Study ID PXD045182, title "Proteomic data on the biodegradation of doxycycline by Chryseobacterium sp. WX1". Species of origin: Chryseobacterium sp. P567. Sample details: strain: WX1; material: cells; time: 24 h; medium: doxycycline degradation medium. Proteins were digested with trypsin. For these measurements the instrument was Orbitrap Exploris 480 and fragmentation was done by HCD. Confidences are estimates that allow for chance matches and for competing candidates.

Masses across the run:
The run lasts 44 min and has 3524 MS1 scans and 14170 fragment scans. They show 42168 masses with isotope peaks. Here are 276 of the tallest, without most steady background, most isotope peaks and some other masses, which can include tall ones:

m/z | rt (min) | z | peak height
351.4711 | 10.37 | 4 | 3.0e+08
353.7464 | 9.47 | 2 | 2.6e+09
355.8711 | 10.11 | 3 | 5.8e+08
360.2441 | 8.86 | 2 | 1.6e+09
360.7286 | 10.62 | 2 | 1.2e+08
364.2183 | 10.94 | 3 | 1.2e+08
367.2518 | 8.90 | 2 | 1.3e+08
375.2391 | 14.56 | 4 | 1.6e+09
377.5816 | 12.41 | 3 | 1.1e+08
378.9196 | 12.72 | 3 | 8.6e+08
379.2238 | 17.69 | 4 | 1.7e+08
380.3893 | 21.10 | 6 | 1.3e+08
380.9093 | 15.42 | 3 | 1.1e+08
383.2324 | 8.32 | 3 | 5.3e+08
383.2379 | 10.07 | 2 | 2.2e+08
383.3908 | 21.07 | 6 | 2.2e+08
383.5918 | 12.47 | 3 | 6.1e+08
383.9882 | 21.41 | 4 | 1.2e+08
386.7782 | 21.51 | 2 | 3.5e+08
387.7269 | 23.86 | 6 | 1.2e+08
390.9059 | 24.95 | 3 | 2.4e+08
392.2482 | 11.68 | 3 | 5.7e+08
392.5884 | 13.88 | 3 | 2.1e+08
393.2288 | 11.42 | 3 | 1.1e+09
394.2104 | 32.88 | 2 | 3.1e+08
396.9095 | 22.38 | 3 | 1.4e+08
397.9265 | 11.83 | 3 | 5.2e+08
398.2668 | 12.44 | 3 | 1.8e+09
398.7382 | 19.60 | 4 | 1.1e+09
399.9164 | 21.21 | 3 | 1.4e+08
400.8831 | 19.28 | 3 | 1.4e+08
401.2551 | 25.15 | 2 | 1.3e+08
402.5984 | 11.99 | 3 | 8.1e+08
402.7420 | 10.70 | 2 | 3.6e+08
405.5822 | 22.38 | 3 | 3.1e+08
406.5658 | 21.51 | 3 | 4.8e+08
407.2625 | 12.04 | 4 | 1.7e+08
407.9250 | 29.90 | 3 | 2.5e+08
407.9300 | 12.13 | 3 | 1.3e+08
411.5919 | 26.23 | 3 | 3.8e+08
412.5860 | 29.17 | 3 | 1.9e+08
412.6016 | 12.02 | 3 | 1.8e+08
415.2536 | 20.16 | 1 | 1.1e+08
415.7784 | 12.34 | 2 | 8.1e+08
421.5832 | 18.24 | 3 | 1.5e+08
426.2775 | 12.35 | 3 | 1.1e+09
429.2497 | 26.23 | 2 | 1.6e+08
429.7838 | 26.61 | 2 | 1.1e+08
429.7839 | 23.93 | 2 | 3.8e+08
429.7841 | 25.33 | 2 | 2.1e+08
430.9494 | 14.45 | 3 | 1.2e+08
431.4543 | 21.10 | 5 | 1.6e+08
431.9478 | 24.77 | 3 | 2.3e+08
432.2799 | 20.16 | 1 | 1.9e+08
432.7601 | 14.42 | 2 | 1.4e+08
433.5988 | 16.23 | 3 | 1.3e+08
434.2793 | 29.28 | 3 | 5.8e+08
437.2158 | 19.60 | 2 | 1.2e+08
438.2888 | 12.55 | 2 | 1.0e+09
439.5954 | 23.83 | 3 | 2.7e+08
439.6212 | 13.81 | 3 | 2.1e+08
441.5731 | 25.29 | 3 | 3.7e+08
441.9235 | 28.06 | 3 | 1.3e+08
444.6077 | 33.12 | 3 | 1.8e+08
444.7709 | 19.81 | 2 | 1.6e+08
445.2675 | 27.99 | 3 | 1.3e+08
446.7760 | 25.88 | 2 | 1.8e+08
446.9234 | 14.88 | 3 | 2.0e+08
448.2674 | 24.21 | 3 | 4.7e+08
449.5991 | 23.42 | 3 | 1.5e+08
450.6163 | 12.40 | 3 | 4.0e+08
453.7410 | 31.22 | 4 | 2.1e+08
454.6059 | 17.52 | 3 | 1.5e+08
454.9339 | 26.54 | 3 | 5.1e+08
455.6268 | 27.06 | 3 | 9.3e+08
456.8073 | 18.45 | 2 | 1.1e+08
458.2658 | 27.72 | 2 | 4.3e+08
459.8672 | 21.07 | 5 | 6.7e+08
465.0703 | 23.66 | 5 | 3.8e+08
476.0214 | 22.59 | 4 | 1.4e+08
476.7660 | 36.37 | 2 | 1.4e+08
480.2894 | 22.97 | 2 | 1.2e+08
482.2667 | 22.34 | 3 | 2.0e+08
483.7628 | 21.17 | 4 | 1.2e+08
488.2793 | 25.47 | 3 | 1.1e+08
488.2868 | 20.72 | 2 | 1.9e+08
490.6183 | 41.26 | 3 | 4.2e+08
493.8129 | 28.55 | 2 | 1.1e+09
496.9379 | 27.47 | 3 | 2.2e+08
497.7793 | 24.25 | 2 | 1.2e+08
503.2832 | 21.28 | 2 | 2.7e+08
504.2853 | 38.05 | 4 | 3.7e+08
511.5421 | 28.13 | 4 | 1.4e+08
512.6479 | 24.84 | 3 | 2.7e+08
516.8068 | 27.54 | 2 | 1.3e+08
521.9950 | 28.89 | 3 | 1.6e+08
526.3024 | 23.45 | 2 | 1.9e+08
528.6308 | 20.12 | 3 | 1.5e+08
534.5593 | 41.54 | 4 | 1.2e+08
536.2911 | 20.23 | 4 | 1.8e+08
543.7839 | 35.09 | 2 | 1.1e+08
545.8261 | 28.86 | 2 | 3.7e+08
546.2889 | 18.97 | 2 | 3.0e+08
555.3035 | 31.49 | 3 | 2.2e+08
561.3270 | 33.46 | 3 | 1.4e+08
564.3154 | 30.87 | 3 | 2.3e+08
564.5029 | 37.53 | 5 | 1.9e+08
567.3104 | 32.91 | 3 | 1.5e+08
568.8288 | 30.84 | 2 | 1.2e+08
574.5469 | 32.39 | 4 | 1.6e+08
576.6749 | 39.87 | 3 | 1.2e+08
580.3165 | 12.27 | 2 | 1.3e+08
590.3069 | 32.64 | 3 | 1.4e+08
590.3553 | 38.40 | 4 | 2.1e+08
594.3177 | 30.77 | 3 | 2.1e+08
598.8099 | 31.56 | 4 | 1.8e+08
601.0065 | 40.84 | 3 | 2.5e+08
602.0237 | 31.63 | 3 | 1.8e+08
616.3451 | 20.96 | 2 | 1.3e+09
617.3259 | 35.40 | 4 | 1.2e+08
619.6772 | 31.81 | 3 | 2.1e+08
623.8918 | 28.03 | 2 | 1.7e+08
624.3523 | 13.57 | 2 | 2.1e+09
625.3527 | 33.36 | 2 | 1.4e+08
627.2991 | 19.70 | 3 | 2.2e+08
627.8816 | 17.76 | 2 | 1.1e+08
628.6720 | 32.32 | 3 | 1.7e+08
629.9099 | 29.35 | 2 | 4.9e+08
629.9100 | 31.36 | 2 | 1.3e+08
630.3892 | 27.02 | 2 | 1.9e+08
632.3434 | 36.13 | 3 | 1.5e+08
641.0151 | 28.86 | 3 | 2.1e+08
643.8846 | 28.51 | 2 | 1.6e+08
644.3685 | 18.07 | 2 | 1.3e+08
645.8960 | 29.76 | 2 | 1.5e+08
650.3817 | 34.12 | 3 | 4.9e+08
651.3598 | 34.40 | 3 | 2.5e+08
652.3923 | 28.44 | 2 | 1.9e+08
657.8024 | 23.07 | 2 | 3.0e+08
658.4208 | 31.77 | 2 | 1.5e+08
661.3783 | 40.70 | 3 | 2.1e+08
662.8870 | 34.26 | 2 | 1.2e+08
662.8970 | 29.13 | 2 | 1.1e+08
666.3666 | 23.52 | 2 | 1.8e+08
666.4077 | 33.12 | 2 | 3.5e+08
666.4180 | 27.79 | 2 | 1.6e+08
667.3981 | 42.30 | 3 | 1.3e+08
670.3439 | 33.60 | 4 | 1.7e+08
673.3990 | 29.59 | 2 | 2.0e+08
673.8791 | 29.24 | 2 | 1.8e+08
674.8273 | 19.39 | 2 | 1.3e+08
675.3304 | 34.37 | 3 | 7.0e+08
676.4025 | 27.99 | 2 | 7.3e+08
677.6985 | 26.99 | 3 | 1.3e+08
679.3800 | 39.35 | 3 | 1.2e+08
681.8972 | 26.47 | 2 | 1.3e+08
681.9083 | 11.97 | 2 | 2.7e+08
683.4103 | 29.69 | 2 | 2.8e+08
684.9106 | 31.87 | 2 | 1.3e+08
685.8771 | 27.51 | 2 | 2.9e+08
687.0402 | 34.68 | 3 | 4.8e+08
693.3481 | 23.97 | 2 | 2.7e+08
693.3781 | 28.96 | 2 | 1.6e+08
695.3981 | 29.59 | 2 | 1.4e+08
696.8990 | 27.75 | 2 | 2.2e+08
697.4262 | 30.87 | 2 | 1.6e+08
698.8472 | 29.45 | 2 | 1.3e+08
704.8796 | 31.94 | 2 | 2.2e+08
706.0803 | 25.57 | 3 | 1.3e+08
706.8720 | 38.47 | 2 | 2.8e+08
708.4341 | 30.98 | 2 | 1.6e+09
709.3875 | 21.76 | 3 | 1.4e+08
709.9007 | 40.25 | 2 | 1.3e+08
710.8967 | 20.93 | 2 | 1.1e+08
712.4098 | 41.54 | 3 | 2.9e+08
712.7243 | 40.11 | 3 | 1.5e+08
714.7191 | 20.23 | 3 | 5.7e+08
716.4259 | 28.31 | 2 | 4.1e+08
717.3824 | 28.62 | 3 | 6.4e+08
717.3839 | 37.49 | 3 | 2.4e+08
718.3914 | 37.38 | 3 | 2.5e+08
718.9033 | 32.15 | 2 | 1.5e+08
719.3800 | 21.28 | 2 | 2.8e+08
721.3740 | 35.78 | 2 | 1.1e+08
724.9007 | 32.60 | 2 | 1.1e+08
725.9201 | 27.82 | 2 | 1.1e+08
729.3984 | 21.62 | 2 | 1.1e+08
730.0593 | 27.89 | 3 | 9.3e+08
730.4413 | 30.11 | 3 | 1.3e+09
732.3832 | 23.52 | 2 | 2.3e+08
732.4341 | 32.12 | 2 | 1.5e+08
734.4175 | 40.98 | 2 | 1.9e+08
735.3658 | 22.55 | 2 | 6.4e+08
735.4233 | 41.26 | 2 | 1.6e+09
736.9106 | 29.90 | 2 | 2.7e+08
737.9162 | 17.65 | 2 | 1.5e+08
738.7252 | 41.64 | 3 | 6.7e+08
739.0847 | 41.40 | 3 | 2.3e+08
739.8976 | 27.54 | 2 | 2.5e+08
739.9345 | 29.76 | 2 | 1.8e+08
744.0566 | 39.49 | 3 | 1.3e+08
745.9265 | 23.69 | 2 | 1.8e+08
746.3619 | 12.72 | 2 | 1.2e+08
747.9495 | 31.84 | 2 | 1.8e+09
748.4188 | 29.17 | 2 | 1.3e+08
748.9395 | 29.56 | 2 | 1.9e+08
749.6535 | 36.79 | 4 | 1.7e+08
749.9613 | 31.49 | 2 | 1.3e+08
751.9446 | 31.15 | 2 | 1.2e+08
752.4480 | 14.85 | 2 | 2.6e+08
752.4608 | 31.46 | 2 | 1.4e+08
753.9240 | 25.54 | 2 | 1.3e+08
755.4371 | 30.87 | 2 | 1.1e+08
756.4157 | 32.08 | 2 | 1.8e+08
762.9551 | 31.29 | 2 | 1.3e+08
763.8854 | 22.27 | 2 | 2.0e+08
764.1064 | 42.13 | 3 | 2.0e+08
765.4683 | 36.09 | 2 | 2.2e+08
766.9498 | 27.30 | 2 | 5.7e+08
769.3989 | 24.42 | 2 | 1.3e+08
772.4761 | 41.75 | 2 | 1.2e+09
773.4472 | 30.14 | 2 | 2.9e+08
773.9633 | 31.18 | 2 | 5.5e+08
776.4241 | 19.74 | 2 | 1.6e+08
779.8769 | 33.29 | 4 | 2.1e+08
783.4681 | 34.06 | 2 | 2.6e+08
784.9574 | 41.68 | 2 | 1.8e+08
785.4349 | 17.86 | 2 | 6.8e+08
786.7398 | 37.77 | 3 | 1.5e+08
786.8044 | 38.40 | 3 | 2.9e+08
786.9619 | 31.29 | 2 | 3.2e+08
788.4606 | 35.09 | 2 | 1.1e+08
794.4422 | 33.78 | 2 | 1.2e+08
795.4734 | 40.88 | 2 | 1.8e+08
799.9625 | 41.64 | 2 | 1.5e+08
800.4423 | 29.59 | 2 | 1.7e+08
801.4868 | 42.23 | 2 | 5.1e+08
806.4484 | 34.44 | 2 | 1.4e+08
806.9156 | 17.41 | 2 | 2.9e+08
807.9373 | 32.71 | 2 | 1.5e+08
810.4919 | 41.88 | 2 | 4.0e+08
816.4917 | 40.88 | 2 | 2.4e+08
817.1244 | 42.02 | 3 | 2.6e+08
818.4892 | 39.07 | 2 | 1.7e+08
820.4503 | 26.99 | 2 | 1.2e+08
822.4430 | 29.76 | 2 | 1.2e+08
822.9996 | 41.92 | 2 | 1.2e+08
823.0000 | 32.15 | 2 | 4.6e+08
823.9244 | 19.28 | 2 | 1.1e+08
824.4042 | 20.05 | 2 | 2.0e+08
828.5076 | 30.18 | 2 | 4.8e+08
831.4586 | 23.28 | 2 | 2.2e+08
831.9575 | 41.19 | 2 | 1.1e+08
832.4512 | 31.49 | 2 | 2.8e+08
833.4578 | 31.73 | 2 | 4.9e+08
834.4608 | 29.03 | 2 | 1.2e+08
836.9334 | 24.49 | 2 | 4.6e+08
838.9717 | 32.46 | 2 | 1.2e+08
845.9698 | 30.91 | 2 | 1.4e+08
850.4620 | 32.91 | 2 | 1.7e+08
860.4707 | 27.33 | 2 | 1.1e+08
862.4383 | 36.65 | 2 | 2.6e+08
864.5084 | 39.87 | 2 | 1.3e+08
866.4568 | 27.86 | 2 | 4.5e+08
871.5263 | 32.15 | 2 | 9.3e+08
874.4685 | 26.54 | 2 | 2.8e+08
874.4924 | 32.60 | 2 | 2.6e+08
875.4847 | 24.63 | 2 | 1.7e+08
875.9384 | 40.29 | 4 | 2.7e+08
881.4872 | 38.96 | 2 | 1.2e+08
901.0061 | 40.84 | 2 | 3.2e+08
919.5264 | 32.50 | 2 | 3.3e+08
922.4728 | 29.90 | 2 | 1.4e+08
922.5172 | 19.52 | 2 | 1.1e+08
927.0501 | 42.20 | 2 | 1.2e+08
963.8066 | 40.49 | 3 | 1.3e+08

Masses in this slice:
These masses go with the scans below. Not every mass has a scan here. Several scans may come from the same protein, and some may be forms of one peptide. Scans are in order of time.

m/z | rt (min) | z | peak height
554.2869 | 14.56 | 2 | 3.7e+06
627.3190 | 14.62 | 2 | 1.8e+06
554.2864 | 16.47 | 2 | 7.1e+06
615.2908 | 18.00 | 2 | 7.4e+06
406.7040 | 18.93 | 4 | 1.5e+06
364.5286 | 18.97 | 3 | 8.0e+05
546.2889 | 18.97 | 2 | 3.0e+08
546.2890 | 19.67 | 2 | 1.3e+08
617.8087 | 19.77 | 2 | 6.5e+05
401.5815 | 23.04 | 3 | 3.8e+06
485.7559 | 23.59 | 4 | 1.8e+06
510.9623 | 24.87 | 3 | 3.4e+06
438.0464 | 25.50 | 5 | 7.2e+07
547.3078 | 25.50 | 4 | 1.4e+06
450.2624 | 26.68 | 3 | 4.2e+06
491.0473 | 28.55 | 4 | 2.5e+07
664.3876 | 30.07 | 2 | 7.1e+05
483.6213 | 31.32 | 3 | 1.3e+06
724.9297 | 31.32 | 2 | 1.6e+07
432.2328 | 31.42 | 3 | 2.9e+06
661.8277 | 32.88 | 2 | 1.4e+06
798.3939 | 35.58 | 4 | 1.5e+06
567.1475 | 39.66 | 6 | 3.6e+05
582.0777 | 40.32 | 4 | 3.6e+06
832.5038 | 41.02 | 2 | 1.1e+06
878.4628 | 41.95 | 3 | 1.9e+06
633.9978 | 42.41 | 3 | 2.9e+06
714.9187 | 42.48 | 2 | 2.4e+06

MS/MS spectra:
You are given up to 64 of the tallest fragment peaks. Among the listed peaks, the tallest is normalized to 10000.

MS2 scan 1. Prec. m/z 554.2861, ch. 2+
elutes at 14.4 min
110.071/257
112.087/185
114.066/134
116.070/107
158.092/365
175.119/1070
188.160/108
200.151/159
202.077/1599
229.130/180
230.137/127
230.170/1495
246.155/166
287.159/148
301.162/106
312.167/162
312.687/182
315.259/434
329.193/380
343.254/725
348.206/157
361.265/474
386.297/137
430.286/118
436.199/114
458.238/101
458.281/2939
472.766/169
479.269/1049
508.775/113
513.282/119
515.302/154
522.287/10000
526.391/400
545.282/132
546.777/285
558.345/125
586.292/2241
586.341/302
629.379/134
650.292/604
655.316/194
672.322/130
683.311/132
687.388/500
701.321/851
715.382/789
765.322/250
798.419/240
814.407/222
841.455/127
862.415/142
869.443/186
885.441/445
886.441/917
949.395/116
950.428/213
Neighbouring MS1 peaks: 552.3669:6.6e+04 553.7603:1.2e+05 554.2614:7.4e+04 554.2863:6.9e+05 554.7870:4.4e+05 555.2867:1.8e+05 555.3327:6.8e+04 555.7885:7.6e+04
Identified fragments:
imm. R-NH3	112.087
y1-NH3	158.092
y1	175.119
y2-NH3	229.130
tag ion	230.170
y2	246.155
a1	315.259
y3-CH4SO	329.193
b1	343.254
a2	430.286
y4-CH4SO	458.238
b2	458.281
b3	515.302
prec-CH4SO++	522.287
prec-H2O++	545.282
a4	558.345
y6-CH4SO	586.292
b4	586.341
y6	650.292
a5	687.388
y7-CH4SO	701.321
b5	715.382
y7	765.322
b6-CH4SO	798.419
b6	862.415
Call: [TMT6plex]-LN[Deamidated]GAEM[Oxidation]AR
Confidence: secure, 99%
From: Small ribosomal subunit protein uS3 (rpsC, A0A1Z3W7F5, Chryseobacterium indologenes)

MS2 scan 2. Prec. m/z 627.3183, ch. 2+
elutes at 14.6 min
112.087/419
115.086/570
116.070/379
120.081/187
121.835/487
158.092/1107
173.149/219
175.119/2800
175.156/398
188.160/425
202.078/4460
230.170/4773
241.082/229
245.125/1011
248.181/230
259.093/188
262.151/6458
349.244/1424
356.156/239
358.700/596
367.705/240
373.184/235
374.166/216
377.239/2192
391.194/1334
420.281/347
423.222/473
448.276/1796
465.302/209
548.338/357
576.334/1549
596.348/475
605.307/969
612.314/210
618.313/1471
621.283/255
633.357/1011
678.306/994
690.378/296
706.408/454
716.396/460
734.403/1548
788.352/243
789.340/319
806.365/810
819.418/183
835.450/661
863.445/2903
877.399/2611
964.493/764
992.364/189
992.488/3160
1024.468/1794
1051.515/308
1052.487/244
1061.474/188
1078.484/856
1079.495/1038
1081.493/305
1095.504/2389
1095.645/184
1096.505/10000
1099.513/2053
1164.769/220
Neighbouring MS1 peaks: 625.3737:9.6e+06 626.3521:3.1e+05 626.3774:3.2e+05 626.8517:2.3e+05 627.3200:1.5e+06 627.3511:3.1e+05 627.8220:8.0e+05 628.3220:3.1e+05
Identified fragments:
imm. R-NH3	112.087
imm. F	120.081
y1-NH3	158.092
y1	175.119
tag ion	230.170
EE-H2O internal	241.082
y2-NH3	245.125
EE internal	259.093
y2	262.151
a1	349.244
y3-H2O	373.184
y3-NH3	374.166
b1	377.239
y3	391.194
a2	420.281
b2	448.276
a3	548.338
b3	576.334
prec-H2O++	618.313
y5	621.283
b4	633.357
y6	678.306
a5	706.408
b5-H2O	716.396
b5	734.403
y7-H2O	788.352
y7-NH3	789.340
y7	806.365
a6	835.450
b6	863.445
y8	877.399
a7	964.493
b7	992.488
Call: [TMT6plex]-FAQGTEESR
Confidence: secure, 99%
From: a variant or close relative of Phenylacetate-CoA oxygenase subunit PaaI (paaI, A0A411DSI0, Chryseobacterium indologenes)

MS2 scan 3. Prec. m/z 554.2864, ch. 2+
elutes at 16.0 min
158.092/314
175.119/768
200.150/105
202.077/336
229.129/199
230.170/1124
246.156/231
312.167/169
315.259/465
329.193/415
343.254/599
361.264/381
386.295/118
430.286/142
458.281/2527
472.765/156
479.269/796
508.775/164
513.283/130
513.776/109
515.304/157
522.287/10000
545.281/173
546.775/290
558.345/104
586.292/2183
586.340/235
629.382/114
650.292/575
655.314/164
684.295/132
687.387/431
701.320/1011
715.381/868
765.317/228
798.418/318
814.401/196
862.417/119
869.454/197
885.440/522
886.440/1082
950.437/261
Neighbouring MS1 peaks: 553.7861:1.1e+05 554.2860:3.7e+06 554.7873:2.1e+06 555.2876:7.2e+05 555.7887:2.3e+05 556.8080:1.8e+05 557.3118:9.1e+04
Same precursor as scan 1, but 2 min later. Shared peaks include that scan's b3, b4, b5, b6, y1, y2, y6 and y7.
Identified fragments:
y1-NH3	158.092
y1	175.119
y2-NH3	229.129
tag ion	230.170
y2	246.156
a1	315.259
y3-CH4SO	329.193
b1	343.254
a2	430.286
b2	458.281
b3	515.304
prec-CH4SO++	522.287
prec-H2O++	545.281
a4	558.345
y6-CH4SO	586.292
b4	586.340
y6	650.292
a5	687.387
y7-CH4SO	701.320
b5	715.381
y7	765.317
b6-CH4SO	798.418
b6	862.417
b7-CH4SO	869.454
Call: [TMT6plex]-LN[Deamidated]GAEM[Oxidation]AR
Confidence: secure, 99%
From: Small ribosomal subunit protein uS3 (rpsC, A0A1Z3W7F5, Chryseobacterium indologenes)

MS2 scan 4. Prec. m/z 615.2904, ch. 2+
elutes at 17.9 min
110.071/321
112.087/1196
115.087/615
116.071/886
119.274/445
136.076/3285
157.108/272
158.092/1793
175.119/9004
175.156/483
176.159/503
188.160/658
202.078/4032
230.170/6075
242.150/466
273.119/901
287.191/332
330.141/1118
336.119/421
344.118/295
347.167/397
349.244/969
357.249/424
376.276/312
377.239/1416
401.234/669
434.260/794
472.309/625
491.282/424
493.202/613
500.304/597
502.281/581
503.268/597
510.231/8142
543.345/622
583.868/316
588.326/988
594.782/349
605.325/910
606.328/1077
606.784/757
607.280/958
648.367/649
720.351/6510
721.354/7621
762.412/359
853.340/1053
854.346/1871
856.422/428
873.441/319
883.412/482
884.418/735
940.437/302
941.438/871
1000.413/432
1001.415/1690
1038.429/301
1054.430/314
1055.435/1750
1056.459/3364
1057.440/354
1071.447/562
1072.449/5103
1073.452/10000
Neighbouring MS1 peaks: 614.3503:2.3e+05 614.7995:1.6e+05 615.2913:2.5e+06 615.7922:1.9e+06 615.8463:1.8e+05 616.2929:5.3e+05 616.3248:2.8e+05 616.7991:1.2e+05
Identified fragments:
imm. R-NH3	112.087
imm. Y	136.076
y1-H2O	157.108
y1-NH3	158.092
y1	175.119
tag ion	230.170
y2-NH3	273.119
y3-NH3	330.141
DYG internal	336.119
GGND internal	344.118
y3	347.167
a1	349.244
b1	377.239
b2	434.260
b3	491.282
y4-NH3	493.202
y4	510.231
b4	605.325
prec-NH3++	606.784
prec-NH3++ isotope	607.280
b5	720.351
y8	853.340
b6	883.412
b7	940.437
b8-NH3	1038.429
Call: [TMT6plex]-FGGNDYGDR
Confidence: secure, 99%
From: Small ribosomal subunit protein uS3 (rpsC, A0A1Z3W7F5, Chryseobacterium indologenes)

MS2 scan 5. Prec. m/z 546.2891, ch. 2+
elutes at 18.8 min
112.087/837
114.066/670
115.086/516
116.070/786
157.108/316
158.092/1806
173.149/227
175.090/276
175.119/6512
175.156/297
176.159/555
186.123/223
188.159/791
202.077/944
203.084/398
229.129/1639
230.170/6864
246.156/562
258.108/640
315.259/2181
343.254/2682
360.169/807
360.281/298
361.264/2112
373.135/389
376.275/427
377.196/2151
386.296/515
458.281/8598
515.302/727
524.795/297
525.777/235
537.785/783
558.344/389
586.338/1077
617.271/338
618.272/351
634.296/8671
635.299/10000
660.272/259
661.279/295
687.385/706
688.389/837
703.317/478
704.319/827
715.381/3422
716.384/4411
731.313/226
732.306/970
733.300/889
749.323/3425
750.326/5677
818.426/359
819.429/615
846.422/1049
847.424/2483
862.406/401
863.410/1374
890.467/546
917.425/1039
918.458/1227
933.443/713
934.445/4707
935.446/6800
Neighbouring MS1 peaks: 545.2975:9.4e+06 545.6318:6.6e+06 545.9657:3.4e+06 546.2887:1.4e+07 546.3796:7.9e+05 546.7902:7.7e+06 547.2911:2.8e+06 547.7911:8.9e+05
Against scan 1, this peptide measures about 15.99 Da lighter. Shared peaks include that scan's b1, b2, b3, b4, b5, y1 and y2. Shifted by that mass: that scan's b6 to 846.422, y6 to 634.296, y7 to 749.323.
Identified fragments:
imm. R-NH3	112.087
y1-H2O	157.108
y1-NH3	158.092
MA-CO internal	175.090
y1	175.119
MA internal	203.084
y2-NH3	229.129
tag ion	230.170
y2	246.156
GAE internal	258.108
a1	315.259
b1	343.254
y3-NH3	360.169
N[Deamidated]GAE internal	373.135
y3	377.196
b2	458.281
b3	515.302
a4	558.344
b4	586.338
y6-NH3	617.271
y6	634.296
a5	687.385
b5	715.381
y7-H2O	731.313
y7	749.323
a6	818.426
b6	846.422
Call: [TMT6plex]-LN[Deamidated]GAEMAR
Confidence: secure, 99%
From: Small ribosomal subunit protein uS3 (rpsC, A0A1Z3W7F5, Chryseobacterium indologenes)

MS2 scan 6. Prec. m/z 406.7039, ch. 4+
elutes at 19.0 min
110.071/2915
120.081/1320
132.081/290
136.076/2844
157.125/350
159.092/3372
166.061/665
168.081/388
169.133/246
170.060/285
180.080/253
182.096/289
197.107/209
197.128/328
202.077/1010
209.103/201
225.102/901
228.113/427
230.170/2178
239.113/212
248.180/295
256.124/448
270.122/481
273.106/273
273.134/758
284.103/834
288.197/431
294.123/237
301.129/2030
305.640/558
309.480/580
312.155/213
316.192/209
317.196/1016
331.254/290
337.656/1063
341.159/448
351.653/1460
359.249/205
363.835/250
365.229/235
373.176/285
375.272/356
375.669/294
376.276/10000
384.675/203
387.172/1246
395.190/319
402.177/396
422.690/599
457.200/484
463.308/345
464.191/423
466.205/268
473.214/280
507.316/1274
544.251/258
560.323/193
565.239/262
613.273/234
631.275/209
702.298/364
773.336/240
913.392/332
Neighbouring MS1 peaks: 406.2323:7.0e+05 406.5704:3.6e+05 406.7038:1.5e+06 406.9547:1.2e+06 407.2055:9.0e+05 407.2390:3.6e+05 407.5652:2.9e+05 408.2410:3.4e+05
Identified fragments:
imm. H	110.071
imm. Y	136.076
imm. W	159.092
HA internal	209.103
tag ion	230.170
TH internal	239.113
a2	273.134
b2	301.129
b5++	351.653
y1-NH3	359.249
y1	376.276
b6++	387.172
HYT internal	402.177
b7++	422.690
b8-H2O++	457.200
b3	464.191
b8++	466.205
YTHA internal	473.214
y2	507.316
b4	565.239
b5	702.298
b6	773.336
b8-H2O	913.392
Call: YHYTHAASWMK[TMT6plex]
Confidence: secure, 99%
From: Phenylacetate-CoA oxygenase subunit PaaI (paaI, A0A411DSI0, Chryseobacterium indologenes)

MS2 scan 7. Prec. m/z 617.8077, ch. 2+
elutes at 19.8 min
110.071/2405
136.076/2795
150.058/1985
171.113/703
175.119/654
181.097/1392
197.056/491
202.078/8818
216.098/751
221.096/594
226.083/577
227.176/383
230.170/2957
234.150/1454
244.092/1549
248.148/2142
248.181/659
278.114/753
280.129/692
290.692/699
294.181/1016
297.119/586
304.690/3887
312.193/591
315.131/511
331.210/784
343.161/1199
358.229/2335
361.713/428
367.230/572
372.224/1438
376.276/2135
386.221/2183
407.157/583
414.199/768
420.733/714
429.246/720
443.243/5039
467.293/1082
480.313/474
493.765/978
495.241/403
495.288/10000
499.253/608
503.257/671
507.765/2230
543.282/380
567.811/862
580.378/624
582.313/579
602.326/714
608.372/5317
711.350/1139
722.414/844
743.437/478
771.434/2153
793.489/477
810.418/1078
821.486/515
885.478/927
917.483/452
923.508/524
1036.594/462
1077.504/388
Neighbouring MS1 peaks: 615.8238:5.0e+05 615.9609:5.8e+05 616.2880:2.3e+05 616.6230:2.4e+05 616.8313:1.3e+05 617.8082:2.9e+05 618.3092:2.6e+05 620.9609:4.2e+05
Identified fragments:
imm. H	110.071
imm. Y	136.076
y1	150.058
NE-CO internal	216.098
y2	221.096
NE-H2O internal	226.083
tag ion	230.170
NE internal	244.092
YN internal	278.114
NEA-H2O internal	297.119
NEA internal	315.131
b1	358.229
b4++	386.221
YNE internal	407.157
b5++	443.243
a2	467.293
b2	495.288
b6-NH3++	499.253
b6++	507.765
b7++	543.282
a3	580.378
b3	608.372
a4	743.437
b4	771.434
b5	885.478
Call: [TMT6plex]-QHLYNEAM
Confidence: secure, 99%
From: 4-alpha-glucanotransferase (EU348_19770, A0A411DSE1, Chryseobacterium indologenes)

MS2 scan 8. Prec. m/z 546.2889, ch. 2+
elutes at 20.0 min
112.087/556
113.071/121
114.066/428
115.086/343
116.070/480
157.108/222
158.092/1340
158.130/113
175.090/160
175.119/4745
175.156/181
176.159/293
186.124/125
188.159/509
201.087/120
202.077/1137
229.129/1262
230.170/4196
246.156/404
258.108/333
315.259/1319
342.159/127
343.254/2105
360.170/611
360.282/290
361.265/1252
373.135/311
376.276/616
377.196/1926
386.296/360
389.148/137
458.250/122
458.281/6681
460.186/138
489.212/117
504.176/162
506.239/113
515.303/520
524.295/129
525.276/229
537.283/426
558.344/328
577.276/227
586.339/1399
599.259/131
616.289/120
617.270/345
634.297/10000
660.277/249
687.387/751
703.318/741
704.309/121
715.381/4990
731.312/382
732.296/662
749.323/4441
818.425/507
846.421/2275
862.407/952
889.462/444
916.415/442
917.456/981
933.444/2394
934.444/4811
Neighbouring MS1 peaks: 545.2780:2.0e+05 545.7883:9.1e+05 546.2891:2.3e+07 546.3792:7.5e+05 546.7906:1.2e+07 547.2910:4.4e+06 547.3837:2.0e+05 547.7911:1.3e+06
Same precursor as scan 5. Recurring here: scan 5's b4, b5, b6, y1, y2, y3, y6 and y7.
Identified fragments:
imm. R-NH3	112.087
y1-H2O	157.108
y1-NH3	158.092
y1	175.119
AE internal	201.087
y2-NH3	229.129
tag ion	230.170
y2	246.156
GAE internal	258.108
a1	315.259
b1	343.254
y3-NH3	360.170
N[Deamidated]GAE internal	373.135
y3	377.196
GAEM internal	389.148
b2	458.281
y4-NH3	489.212
y4	506.239
b3	515.303
prec-H2O++	537.283
a4	558.344
y5	577.276
b4	586.339
y6-H2O	616.289
y6-NH3	617.270
y6	634.297
a5	687.387
b5	715.381
y7-H2O	731.312
y7-NH3	732.296
y7	749.323
a6	818.425
b6	846.421
a7	889.462
b7	917.456
Call: [TMT6plex]-LN[Deamidated]GAEMAR
Confidence: secure, 99%
From: Small ribosomal subunit protein uS3 (rpsC, A0A1Z3W7F5, Chryseobacterium indologenes)

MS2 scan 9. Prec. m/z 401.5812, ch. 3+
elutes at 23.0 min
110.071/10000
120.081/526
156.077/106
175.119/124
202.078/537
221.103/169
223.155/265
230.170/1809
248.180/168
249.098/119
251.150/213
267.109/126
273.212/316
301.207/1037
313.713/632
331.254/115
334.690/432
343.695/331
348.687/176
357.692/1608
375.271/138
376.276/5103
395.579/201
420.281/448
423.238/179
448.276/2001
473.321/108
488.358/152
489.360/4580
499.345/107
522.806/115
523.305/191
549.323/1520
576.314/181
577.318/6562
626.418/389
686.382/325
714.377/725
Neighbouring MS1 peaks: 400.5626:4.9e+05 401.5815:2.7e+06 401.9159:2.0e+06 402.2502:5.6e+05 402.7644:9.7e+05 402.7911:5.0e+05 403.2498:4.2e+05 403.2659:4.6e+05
Identified fragments: -
Call: none found

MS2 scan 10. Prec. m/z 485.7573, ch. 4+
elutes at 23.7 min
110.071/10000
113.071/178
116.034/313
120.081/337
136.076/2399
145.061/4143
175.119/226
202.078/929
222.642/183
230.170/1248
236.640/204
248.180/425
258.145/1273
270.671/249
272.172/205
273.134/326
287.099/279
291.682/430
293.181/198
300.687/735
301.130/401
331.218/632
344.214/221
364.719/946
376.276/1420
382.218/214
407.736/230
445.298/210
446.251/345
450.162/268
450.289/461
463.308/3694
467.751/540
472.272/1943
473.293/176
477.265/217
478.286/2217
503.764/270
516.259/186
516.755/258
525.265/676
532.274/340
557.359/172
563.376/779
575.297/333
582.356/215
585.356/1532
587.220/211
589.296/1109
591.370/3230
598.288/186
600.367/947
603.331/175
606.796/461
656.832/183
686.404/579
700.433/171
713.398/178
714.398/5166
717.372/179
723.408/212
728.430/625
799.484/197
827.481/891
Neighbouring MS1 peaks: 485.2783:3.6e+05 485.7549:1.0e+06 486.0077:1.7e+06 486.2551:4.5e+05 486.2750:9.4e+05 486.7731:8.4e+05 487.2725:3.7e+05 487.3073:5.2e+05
Identified fragments:
imm. H	110.071
imm. F	120.081
imm. Y	136.076
tag ion	230.170
HY-CO internal	273.134
N[Deamidated]GN internal	287.099
y3-H2O++	291.682
y3++	300.687
HY internal	301.130
b1	331.218
b4++	364.719
y1	376.276
y4++	382.218
y2-H2O	445.298
b5++	446.251
YN[Deamidated]GN internal	450.162
a2	450.289
y2	463.308
y6++	467.751
b2	478.286
b6++	503.764
y7-H2O++	516.259
y7-NH3++	516.755
y7++	525.265
b7++	532.274
a3	563.376
y3-H2O	582.356
b8++	589.296
b3	591.370
y8-NH3++	598.288
y3	600.367
y8++	606.796
a4	700.433
b4	728.430
Call: [TMT6plex]-TFIHYN[Deamidated]GNYHSK[TMT6plex]
Confidence: secure, 99%
From: Iron-regulated protein (EU348_08915, A0A411DLT8, Chryseobacterium indologenes)

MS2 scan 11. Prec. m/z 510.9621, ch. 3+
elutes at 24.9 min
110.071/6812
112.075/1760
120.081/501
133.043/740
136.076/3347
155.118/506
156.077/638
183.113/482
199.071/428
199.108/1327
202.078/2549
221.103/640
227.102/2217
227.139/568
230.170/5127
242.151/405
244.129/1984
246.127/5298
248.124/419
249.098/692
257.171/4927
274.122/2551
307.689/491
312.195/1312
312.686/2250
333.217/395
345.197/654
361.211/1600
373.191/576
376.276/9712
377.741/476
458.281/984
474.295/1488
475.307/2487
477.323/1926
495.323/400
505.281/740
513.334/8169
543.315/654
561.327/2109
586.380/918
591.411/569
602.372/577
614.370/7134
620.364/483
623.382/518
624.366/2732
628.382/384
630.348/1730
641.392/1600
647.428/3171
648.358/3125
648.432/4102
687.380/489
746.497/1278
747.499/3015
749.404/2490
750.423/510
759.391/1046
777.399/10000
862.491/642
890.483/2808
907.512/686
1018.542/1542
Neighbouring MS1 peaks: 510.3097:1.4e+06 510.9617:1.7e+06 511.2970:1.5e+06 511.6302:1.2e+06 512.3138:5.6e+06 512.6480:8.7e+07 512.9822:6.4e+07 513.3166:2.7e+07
Identified fragments:
imm. H	110.071
tag ion	230.170
LQ internal	242.151
y2++	257.171
y3-NH3++	312.686
a1	333.217
b1	361.211
y1	376.276
y4++	377.741
b2	474.295
y2-H2O	495.323
prec-NH3+++	505.281
y2	513.334
b3-H2O	543.315
b3	561.327
a4	620.364
y3-H2O	623.382
y3-NH3	624.366
b4-H2O	630.348
y3	641.392
b4	648.358
a5	749.404
b5-H2O	759.391
b5	777.399
a6	862.491
b6	890.483
b7	1018.542
Call: [TMT6plex]-MLSSELQHK[TMT6plex]
Confidence: secure, 99%
From: Nicotinate-nucleotide--dimethylbenzimidazole phosphoribosyltransferase (cobT, A0A411DQP3, Chryseobacterium indologenes)

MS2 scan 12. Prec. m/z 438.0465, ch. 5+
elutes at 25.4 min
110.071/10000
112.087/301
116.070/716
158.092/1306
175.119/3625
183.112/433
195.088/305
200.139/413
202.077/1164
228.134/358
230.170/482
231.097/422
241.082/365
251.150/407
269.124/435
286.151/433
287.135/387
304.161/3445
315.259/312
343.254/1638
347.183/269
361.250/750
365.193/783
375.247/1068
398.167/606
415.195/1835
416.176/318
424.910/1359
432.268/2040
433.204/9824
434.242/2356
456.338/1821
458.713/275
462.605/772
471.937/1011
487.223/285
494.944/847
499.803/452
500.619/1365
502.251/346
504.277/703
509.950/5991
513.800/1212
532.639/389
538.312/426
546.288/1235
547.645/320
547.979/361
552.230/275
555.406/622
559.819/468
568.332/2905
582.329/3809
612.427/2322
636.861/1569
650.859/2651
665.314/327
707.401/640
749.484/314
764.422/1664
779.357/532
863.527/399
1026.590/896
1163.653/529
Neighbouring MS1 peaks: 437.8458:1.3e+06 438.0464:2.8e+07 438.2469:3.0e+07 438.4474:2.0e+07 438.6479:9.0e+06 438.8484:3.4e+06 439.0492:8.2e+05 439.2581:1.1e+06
Identified fragments:
imm. H	110.071
imm. R-NH3	112.087
y1-NH3	158.092
y1	175.119
GH internal	195.088
LN-CO internal	200.139
LN internal	228.134
tag ion	230.170
HL internal	251.150
y2-H2O	286.151
y2-NH3	287.135
y2	304.161
a1	315.259
b1	343.254
HLN internal	365.193
b5++	375.247
y3-H2O	415.195
y3-NH3	416.176
b6++	432.268
y3	433.204
b9+++	434.242
b2	456.338
b10+++	471.937
HHLN internal	502.251
b11+++	509.950
b7++	513.800
y4	546.288
b12+++	547.645
b12+++ isotope	547.979
HNYH internal	552.230
b3	555.406
b8++	582.329
b4	612.427
b9++	650.859
b10++	707.401
b5	749.484
b11++	764.422
b6	863.527
b7	1026.590
b8	1163.653
Call: [TMT6plex]-LIVGHNYHHLNIIEER
Confidence: secure, 99%
From: DinB family protein (EG352_09815, A0AAD0YVK3, Chryseobacterium indologenes)

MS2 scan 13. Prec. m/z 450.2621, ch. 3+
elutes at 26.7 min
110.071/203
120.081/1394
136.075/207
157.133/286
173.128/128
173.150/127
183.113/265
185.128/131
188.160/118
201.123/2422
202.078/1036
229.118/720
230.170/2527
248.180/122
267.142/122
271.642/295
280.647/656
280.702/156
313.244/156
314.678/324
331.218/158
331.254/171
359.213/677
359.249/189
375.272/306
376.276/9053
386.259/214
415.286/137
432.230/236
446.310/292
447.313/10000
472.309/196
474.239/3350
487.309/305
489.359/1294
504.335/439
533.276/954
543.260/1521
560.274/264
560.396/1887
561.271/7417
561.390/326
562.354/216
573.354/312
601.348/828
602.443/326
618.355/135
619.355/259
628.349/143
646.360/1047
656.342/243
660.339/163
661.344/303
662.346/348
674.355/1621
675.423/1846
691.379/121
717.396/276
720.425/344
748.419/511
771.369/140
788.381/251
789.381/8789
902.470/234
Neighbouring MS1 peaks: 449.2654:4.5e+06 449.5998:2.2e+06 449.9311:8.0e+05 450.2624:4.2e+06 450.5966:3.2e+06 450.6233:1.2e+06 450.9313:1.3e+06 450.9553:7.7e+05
Identified fragments:
LA-CO internal	157.133
SI-CO internal	173.128
SI-H2O internal	183.113
LA internal	185.128
SI internal	201.123
ID internal	229.118
tag ion	230.170
y3++	280.702
a1	331.218
b1	359.213
y1-NH3	359.249
y1	376.276
y2	447.313
b2	474.239
a3	533.276
b3-H2O	543.260
y3	560.396
b3	561.271
a4	646.360
b4-H2O	656.342
b4	674.355
y4	675.423
b5-H2O	771.369
b5	789.381
b6	902.470
Call: [TMT6plex]-EDSIDLAK[TMT6plex]
Confidence: probable, 95%
From: Aminodeoxychorismate lyase (EU348_13815, A0A411DPG5, Chryseobacterium indologenes)

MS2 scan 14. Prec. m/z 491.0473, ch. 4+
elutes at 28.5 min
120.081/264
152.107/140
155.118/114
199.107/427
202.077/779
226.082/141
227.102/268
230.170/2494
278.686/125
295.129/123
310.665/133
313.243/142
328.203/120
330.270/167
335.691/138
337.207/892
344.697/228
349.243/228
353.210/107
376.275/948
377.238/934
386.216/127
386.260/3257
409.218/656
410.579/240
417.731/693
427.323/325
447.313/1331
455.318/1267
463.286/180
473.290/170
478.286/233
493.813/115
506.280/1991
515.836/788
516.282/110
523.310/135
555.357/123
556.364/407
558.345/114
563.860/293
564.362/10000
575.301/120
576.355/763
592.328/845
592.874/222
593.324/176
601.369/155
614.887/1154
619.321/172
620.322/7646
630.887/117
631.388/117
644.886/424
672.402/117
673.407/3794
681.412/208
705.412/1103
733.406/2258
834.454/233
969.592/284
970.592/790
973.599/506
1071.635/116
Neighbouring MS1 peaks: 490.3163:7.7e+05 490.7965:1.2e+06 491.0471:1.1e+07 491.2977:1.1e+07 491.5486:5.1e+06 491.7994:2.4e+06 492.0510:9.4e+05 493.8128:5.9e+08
Identified fragments:
imm. F	120.081
TP internal	199.107
PE internal	227.102
tag ion	230.170
y4-H2O++	328.203
y4++	337.207
a1	349.243
y1	376.275
b1	377.238
PK[TMT6plex]-CO internal	427.323
y2	447.313
PK[TMT6plex] internal	455.318
a2	478.286
b2	506.280
y5++	515.836
y6-H2O++	555.357
TPK[TMT6plex] internal	556.364
y3-H2O	558.345
y6++	564.362
y3	576.355
a3	592.328
y7++	614.887
b3	620.322
b7++	644.886
y4	673.407
PK[TMT6plex]PE internal	681.412
a4	705.412
b4	733.406
b5	834.454
Call: [TMT6plex]-FENITPK[TMT6plex]PEAK[TMT6plex]
Confidence: secure, 99%
From: DUF4254 domain-containing protein (EU348_19860, A0A411DSK4, Chryseobacterium indologenes)

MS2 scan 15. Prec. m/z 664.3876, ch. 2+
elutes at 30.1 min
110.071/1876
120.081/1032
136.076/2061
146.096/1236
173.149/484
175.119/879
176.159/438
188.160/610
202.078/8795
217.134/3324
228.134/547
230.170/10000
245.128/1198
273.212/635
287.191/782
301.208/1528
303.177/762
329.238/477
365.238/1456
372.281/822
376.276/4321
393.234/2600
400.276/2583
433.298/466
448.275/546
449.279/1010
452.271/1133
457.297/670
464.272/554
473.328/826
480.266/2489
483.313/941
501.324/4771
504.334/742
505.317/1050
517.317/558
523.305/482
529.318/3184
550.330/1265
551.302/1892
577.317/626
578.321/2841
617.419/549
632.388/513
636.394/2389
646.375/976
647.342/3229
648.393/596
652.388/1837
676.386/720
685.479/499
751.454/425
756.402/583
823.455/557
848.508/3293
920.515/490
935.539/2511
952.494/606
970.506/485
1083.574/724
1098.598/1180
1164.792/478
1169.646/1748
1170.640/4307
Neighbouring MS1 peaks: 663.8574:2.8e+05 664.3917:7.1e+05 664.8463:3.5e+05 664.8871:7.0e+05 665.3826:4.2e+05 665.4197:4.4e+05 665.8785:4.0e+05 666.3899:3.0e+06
Identified fragments:
imm. F	120.081
imm. Y	136.076
tag ion	230.170
a1	365.238
y1	376.276
b1	393.234
a2	452.271
b2	480.266
y2	505.317
b3	577.317
a4	648.393
y3	652.388
b4	676.386
y4	751.454
b5	823.455
y5	848.508
y6	935.539
b6	952.494
Call: [TMT6plex]-YSPVFEK[TMT6plex]
Confidence: secure, 99%
From: LysM peptidoglycan-binding domain-containing protein (EU348_17210, A0A411DU55, Chryseobacterium indologenes)

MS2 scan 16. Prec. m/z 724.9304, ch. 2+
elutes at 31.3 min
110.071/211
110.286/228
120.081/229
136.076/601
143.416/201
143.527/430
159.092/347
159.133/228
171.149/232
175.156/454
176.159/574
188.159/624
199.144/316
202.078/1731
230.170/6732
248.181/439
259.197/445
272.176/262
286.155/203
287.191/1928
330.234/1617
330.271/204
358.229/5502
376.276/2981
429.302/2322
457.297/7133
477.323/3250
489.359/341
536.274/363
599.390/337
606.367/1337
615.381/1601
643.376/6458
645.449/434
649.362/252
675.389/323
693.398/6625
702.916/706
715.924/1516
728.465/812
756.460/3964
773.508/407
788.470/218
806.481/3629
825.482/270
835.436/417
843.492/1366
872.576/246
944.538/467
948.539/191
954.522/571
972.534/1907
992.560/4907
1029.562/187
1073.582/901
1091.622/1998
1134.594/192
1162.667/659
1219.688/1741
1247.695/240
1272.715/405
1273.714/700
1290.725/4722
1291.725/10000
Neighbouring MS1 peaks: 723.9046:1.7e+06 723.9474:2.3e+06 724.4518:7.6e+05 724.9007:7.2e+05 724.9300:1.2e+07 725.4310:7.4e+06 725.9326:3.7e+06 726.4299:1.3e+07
Identified fragments:
imm. W	159.092
tag ion	230.170
a1	259.197
VW internal	286.155
b1	287.191
a2	330.234
b2	358.229
y1	376.276
a3	429.302
b3	457.297
y2	477.323
y3	606.367
a4	615.381
b4	643.376
y4-H2O	675.389
y4	693.398
prec-H2O++	715.924
a5	728.465
b5	756.460
y5-H2O	788.470
y5	806.481
b6-H2O	825.482
b6	843.492
a7	944.538
b7-H2O	954.522
b7	972.534
y6	992.560
b8	1073.582
y7	1091.622
y8	1162.667
Call: [TMT6plex]-GAVWLSETK[TMT6plex]
Confidence: secure, 99%
From: DUF3347 domain-containing protein (EG352_18605, A0AAD0YYH5, Chryseobacterium indologenes)

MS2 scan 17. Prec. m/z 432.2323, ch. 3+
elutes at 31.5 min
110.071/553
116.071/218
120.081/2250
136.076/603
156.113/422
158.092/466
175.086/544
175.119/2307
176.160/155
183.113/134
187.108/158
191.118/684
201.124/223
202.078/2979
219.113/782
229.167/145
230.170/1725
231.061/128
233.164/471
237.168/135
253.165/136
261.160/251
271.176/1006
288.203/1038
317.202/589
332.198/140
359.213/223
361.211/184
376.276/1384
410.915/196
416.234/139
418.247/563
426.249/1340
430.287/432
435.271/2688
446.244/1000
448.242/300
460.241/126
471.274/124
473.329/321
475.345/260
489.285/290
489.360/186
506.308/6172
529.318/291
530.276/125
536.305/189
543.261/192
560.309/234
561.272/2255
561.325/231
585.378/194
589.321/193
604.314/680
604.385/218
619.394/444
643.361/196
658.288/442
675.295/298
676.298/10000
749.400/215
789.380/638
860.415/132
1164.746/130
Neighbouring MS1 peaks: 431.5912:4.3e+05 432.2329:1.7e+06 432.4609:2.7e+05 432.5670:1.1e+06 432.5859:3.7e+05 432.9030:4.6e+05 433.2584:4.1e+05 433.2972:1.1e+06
Identified fragments:
imm. F	120.081
y1-NH3	158.092
y1	175.119
AF-CO internal	191.118
AF internal	219.113
tag ion	230.170
DD internal	231.061
FL-CO internal	233.164
FL internal	261.160
y2-NH3	271.176
y2	288.203
b1	317.202
IAF internal	332.198
a2	418.247
y3	435.271
b2	446.244
y4-NH3	489.285
y4	506.308
b3-H2O	543.261
b3	561.272
y5	619.394
b4-H2O	658.288
b4	676.298
b5	789.380
b6	860.415
Call: [TMT6plex]-SEDDIAFLR
Confidence: uncertain, 50%
Other possibilities: [TMT6plex]-SEDDLAFLR (uncertain, 50%)
From: Phenylacetate-CoA oxygenase subunit PaaI (paaI, A0A411DSI0, Chryseobacterium indologenes)

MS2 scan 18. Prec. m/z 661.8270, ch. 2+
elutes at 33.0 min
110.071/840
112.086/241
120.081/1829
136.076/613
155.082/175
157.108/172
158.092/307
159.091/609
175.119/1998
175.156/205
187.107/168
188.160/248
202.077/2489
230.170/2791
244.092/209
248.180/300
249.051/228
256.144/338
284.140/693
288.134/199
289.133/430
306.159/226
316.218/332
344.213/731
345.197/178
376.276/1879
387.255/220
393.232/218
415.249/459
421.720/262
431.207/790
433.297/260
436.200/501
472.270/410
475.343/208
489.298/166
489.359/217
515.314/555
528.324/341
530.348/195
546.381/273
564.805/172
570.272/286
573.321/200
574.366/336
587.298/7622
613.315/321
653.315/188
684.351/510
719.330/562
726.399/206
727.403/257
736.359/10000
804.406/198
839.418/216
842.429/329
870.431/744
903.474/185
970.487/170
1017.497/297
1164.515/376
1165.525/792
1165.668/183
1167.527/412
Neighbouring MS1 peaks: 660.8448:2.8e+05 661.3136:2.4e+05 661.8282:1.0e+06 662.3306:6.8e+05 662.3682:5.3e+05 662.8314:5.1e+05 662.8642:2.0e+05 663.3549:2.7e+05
Identified fragments:
imm. R-NH3	112.086
imm. F	120.081
y1-H2O	157.108
y1-NH3	158.092
imm. W	159.091
y1	175.119
tag ion	230.170
AGD internal	244.092
PW-CO internal	256.144
PW internal	284.140
y2-NH3	289.133
y2	306.159
a1	316.218
b1	344.213
a2	387.255
b2	415.249
PWF internal	431.207
y3-NH3	436.200
b3	472.270
b4-NH3	570.272
b4	587.298
prec-NH3++	653.315
b5	684.351
y5-NH3	719.330
y5	736.359
a6	842.429
b6	870.431
b7	1017.497
Call: [TMT6plex]-NAGDPWFMR
Confidence: secure, 99%
From: Cyclase family protein (EU348_04620, A0A411DJM9, Chryseobacterium indologenes)

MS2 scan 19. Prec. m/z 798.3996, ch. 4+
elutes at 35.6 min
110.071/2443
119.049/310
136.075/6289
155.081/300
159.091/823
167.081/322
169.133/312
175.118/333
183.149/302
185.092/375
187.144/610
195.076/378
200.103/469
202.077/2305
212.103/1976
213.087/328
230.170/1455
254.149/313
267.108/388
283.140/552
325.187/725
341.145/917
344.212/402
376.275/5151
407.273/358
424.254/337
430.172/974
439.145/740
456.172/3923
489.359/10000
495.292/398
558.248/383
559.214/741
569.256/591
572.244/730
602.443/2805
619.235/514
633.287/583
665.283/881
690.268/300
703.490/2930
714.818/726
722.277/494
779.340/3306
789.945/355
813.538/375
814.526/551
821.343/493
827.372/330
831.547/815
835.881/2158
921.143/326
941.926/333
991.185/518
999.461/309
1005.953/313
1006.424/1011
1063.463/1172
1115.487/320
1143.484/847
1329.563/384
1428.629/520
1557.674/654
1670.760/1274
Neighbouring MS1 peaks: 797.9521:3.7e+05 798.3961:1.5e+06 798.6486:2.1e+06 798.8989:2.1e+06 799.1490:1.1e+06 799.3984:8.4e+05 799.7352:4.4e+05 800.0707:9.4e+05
Identified fragments:
imm. H	110.071
imm. Y	136.075
imm. W	159.091
AQ internal	200.103
PN internal	212.103
tag ion	230.170
EH internal	267.108
LPN internal	325.187
PNE internal	341.145
y1	376.275
y5-H2O++	407.273
b3	430.172
PNED internal	456.172
y2	489.359
b4	559.214
b9++	572.244
y3	602.443
PNEDY internal	619.235
b10++	665.283
PNEDYA internal	690.268
y4	703.490
b11++	714.818
b5	722.277
b12++	779.340
y5-H2O	813.538
y5-NH3	814.526
b6	821.343
b13-NH3++	827.372
y5	831.547
b13++	835.881
y21+++	921.143
b16++	1005.953
b8	1006.424
b17++	1063.463
a9	1115.487
b9	1143.484
b10	1329.563
b11	1428.629
b12	1557.674
b13	1670.760
Call: YEHEYVNAHWVELPNEDYAQTILK[TMT6plex]
Confidence: secure, 99%
From: Phenylacetate-CoA oxygenase subunit PaaI (paaI, A0A411DSI0, Chryseobacterium indologenes)

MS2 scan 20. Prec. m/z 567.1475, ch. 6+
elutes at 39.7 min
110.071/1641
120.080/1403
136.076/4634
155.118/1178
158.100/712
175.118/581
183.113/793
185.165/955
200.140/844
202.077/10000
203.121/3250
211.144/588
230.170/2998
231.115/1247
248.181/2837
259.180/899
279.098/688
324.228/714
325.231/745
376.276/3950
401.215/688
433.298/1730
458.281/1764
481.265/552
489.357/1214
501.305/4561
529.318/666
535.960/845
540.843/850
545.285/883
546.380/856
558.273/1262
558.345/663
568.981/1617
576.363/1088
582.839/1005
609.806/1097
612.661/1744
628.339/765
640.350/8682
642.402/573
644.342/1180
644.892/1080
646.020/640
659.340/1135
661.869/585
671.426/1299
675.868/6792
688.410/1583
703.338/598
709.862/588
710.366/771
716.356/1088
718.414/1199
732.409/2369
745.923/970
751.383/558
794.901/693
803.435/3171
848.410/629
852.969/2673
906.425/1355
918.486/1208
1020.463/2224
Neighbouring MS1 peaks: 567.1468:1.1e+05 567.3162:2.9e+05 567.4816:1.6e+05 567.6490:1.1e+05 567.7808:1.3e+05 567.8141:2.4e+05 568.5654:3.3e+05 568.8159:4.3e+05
Identified fragments: -
Call: no peptide assigned

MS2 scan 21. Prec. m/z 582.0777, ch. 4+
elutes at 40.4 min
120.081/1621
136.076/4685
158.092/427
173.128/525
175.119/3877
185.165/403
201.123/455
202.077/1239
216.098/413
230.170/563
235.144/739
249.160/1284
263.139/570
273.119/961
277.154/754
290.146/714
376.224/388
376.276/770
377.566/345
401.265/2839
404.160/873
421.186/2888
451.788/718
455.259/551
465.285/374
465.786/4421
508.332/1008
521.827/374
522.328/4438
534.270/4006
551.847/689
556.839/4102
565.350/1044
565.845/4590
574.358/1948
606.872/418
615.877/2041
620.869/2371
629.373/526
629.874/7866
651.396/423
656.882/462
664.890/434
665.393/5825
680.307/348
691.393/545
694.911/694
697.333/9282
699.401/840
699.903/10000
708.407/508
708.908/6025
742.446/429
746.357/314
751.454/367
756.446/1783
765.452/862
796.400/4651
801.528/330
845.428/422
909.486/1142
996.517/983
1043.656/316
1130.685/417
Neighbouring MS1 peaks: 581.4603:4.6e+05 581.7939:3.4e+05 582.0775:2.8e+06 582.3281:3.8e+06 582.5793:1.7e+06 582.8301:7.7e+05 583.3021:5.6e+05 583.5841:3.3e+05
Identified fragments:
imm. Y	136.076
y1-NH3	158.092
LS-CO internal	173.128
y1	175.119
LS internal	201.123
SQ internal	216.098
tag ion	230.170
VY-CO internal	235.144
YL-CO internal	249.160
VY internal	263.139
y2-NH3	273.119
YL internal	277.154
y2	290.146
LVY internal	376.224
b3++	401.265
y3-NH3	404.160
y3	421.186
b4++	465.786
b5++	522.328
y4	534.270
b6-H2O++	556.839
b6++	565.845
b7-H2O++	620.869
b7++	629.874
b8-NH3++	656.882
b8++	665.393
y5-NH3	680.307
y5	697.333
b9-H2O++	699.903
b9++	708.908
b10-H2O++	756.446
b10++	765.452
y6	796.400
b3	801.528
y7	909.486
y8	996.517
b5	1043.656
b6	1130.685
Call: [TMT6plex]-K[TMT6plex]VDELSQASLVYLMDR
Confidence: secure, 99%
From: LysM peptidoglycan-binding domain-containing protein (EU348_17210, A0A411DU55, Chryseobacterium indologenes)

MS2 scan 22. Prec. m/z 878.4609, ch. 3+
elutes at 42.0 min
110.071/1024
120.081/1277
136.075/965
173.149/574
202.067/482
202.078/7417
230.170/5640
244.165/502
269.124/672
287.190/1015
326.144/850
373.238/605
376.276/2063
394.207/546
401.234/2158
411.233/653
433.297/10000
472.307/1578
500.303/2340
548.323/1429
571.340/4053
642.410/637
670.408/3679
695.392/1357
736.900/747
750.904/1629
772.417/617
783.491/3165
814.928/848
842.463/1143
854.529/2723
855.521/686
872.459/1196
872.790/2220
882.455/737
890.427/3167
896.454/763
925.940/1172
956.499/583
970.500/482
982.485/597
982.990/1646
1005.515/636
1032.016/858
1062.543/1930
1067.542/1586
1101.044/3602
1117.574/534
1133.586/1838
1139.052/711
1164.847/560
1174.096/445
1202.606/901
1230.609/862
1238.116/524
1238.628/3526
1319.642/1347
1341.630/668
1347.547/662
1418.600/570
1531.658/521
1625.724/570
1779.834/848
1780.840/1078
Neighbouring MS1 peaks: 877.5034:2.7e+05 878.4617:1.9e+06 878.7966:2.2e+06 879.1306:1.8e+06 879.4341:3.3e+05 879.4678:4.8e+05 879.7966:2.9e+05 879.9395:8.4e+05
Identified fragments:
imm. F	120.081
imm. Y	136.075
tag ion	230.170
PGN internal	269.124
b1	287.190
PGNG internal	326.144
a2	373.238
y1	376.276
b2	401.234
y2	433.297
a3	472.307
b3	500.303
y3	548.323
b4	571.340
a5	642.410
b5	670.408
y4	695.392
b6	783.491
y5	842.463
b7	854.529
prec-H2O+++	872.459
prec-NH3+++	872.790
y15++	890.427
y16++	925.940
y17++	982.485
y6	1005.515
y18++	1032.016
y7	1062.543
y19++	1067.542
y8	1133.586
y21++	1174.096
y10	1341.630
y15	1779.834
y15 isotope	1780.840
Call: [TMT6plex]-GNVAVLAPGNGLGEAGYFFDGK[TMT6plex] plus a sodium ion in place of a proton (+21.982 Da), site not determined
Confidence: probable, 90%
From: Glucokinase (EU348_16205, A0A411DQJ4, Chryseobacterium indologenes)

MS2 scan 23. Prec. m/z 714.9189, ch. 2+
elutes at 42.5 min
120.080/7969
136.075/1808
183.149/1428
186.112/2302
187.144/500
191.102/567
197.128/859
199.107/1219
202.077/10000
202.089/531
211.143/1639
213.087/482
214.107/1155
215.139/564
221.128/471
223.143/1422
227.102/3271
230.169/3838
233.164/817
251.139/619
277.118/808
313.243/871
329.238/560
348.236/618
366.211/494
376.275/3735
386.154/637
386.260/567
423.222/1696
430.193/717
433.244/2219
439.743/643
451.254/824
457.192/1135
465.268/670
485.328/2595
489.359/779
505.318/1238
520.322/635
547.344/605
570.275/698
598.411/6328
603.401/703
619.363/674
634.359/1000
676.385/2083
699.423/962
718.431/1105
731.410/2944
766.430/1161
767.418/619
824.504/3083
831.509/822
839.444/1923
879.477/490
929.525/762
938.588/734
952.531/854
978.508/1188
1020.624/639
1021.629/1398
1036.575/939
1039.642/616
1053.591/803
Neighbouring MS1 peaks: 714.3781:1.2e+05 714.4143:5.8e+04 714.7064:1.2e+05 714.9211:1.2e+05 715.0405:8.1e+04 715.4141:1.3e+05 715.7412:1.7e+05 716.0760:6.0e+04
Identified fragments: -
Call: no confident match

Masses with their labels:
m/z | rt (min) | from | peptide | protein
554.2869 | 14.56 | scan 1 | [TMT6plex]-LN[Deamidated]GAEM[Oxidation]AR | rpsC
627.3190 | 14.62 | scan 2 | [TMT6plex]-FAQGTEESR | a variant or close relative of paaI
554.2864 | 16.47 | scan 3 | [TMT6plex]-LN[Deamidated]GAEM[Oxidation]AR | rpsC
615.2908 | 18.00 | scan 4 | [TMT6plex]-FGGNDYGDR | rpsC
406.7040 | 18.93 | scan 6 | YHYTHAASWMK[TMT6plex] | paaI
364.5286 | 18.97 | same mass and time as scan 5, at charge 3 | [TMT6plex]-LN[Deamidated]GAEMAR | rpsC
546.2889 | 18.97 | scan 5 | [TMT6plex]-LN[Deamidated]GAEMAR | rpsC
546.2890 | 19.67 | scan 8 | [TMT6plex]-LN[Deamidated]GAEMAR | rpsC
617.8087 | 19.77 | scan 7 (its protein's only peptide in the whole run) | [TMT6plex]-QHLYNEAM | 4-alpha-glucanotransferase (A0A411DSE1) (rests on one peptide)
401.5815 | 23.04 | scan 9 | no label | -
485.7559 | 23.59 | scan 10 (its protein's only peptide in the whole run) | [TMT6plex]-TFIHYN[Deamidated]GNYHSK[TMT6plex] | Iron-regulated protein (A0A411DLT8) (rests on one peptide)
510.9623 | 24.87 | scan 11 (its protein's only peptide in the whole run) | [TMT6plex]-MLSSELQHK[TMT6plex] | cobT (rests on one peptide)
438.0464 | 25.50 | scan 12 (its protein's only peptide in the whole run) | [TMT6plex]-LIVGHNYHHLNIIEER | DinB family protein (A0AAD0YVK3) (rests on one peptide)
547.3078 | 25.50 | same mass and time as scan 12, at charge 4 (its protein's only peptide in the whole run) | [TMT6plex]-LIVGHNYHHLNIIEER | DinB family protein (A0AAD0YVK3) (rests on one peptide)
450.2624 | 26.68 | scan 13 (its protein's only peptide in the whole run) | [TMT6plex]-EDSIDLAK[TMT6plex] | Aminodeoxychorismate lyase (A0A411DPG5) (rests on one peptide)
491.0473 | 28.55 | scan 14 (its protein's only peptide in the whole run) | [TMT6plex]-FENITPK[TMT6plex]PEAK[TMT6plex] | DUF4254 domain-containing protein (A0A411DSK4) (rests on one peptide)
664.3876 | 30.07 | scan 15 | [TMT6plex]-YSPVFEK[TMT6plex] | LysM peptidoglycan-binding domain-containing protein (A0A411DU55)
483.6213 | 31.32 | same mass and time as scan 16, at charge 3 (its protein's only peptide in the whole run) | [TMT6plex]-GAVWLSETK[TMT6plex] | DUF3347 domain-containing protein (A0AAD0YYH5) (rests on one peptide)
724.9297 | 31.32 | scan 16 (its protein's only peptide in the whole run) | [TMT6plex]-GAVWLSETK[TMT6plex] | DUF3347 domain-containing protein (A0AAD0YYH5) (rests on one peptide)
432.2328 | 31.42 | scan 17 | [TMT6plex]-SEDDIAFLR (I or L uncertain) | paaI
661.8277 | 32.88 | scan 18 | [TMT6plex]-NAGDPWFMR | Cyclase family protein (A0A411DJM9)
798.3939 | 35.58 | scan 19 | YEHEYVNAHWVELPNEDYAQTILK[TMT6plex] | paaI
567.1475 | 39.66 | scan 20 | no label | -
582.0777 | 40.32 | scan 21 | [TMT6plex]-K[TMT6plex]VDELSQASLVYLMDR | LysM peptidoglycan-binding domain-containing protein (A0A411DU55)
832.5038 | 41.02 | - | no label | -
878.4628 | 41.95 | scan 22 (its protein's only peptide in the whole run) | [TMT6plex]-GNVAVLAPGNGLGEAGYFFDGK[TMT6plex] with a sodium ion in place of a proton (+21.982 Da); the site is not settled | Glucokinase (A0A411DQJ4) (rests on one peptide)
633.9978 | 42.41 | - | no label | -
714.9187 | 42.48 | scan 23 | no label | -

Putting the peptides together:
- Scans 1, 3, 4, 5 and 8: 2 peptides of Small ribosomal subunit protein uS3 (rpsC, A0A1Z3W7F5, Chryseobacterium indologenes). These scans cover residues 23-31 and 156-163 of its 249 residues.
- Scans 2, 6, 17 and 19: 4 peptides of Phenylacetate-CoA oxygenase subunit PaaI (paaI, A0A411DSI0, Chryseobacterium indologenes) or of its close relatives.
- Scans 15 and 21: 2 peptides of LysM peptidoglycan-binding domain-containing protein (EU348_17210, A0A411DU55, Chryseobacterium indologenes). These scans cover residues 535-557 of its 643 residues.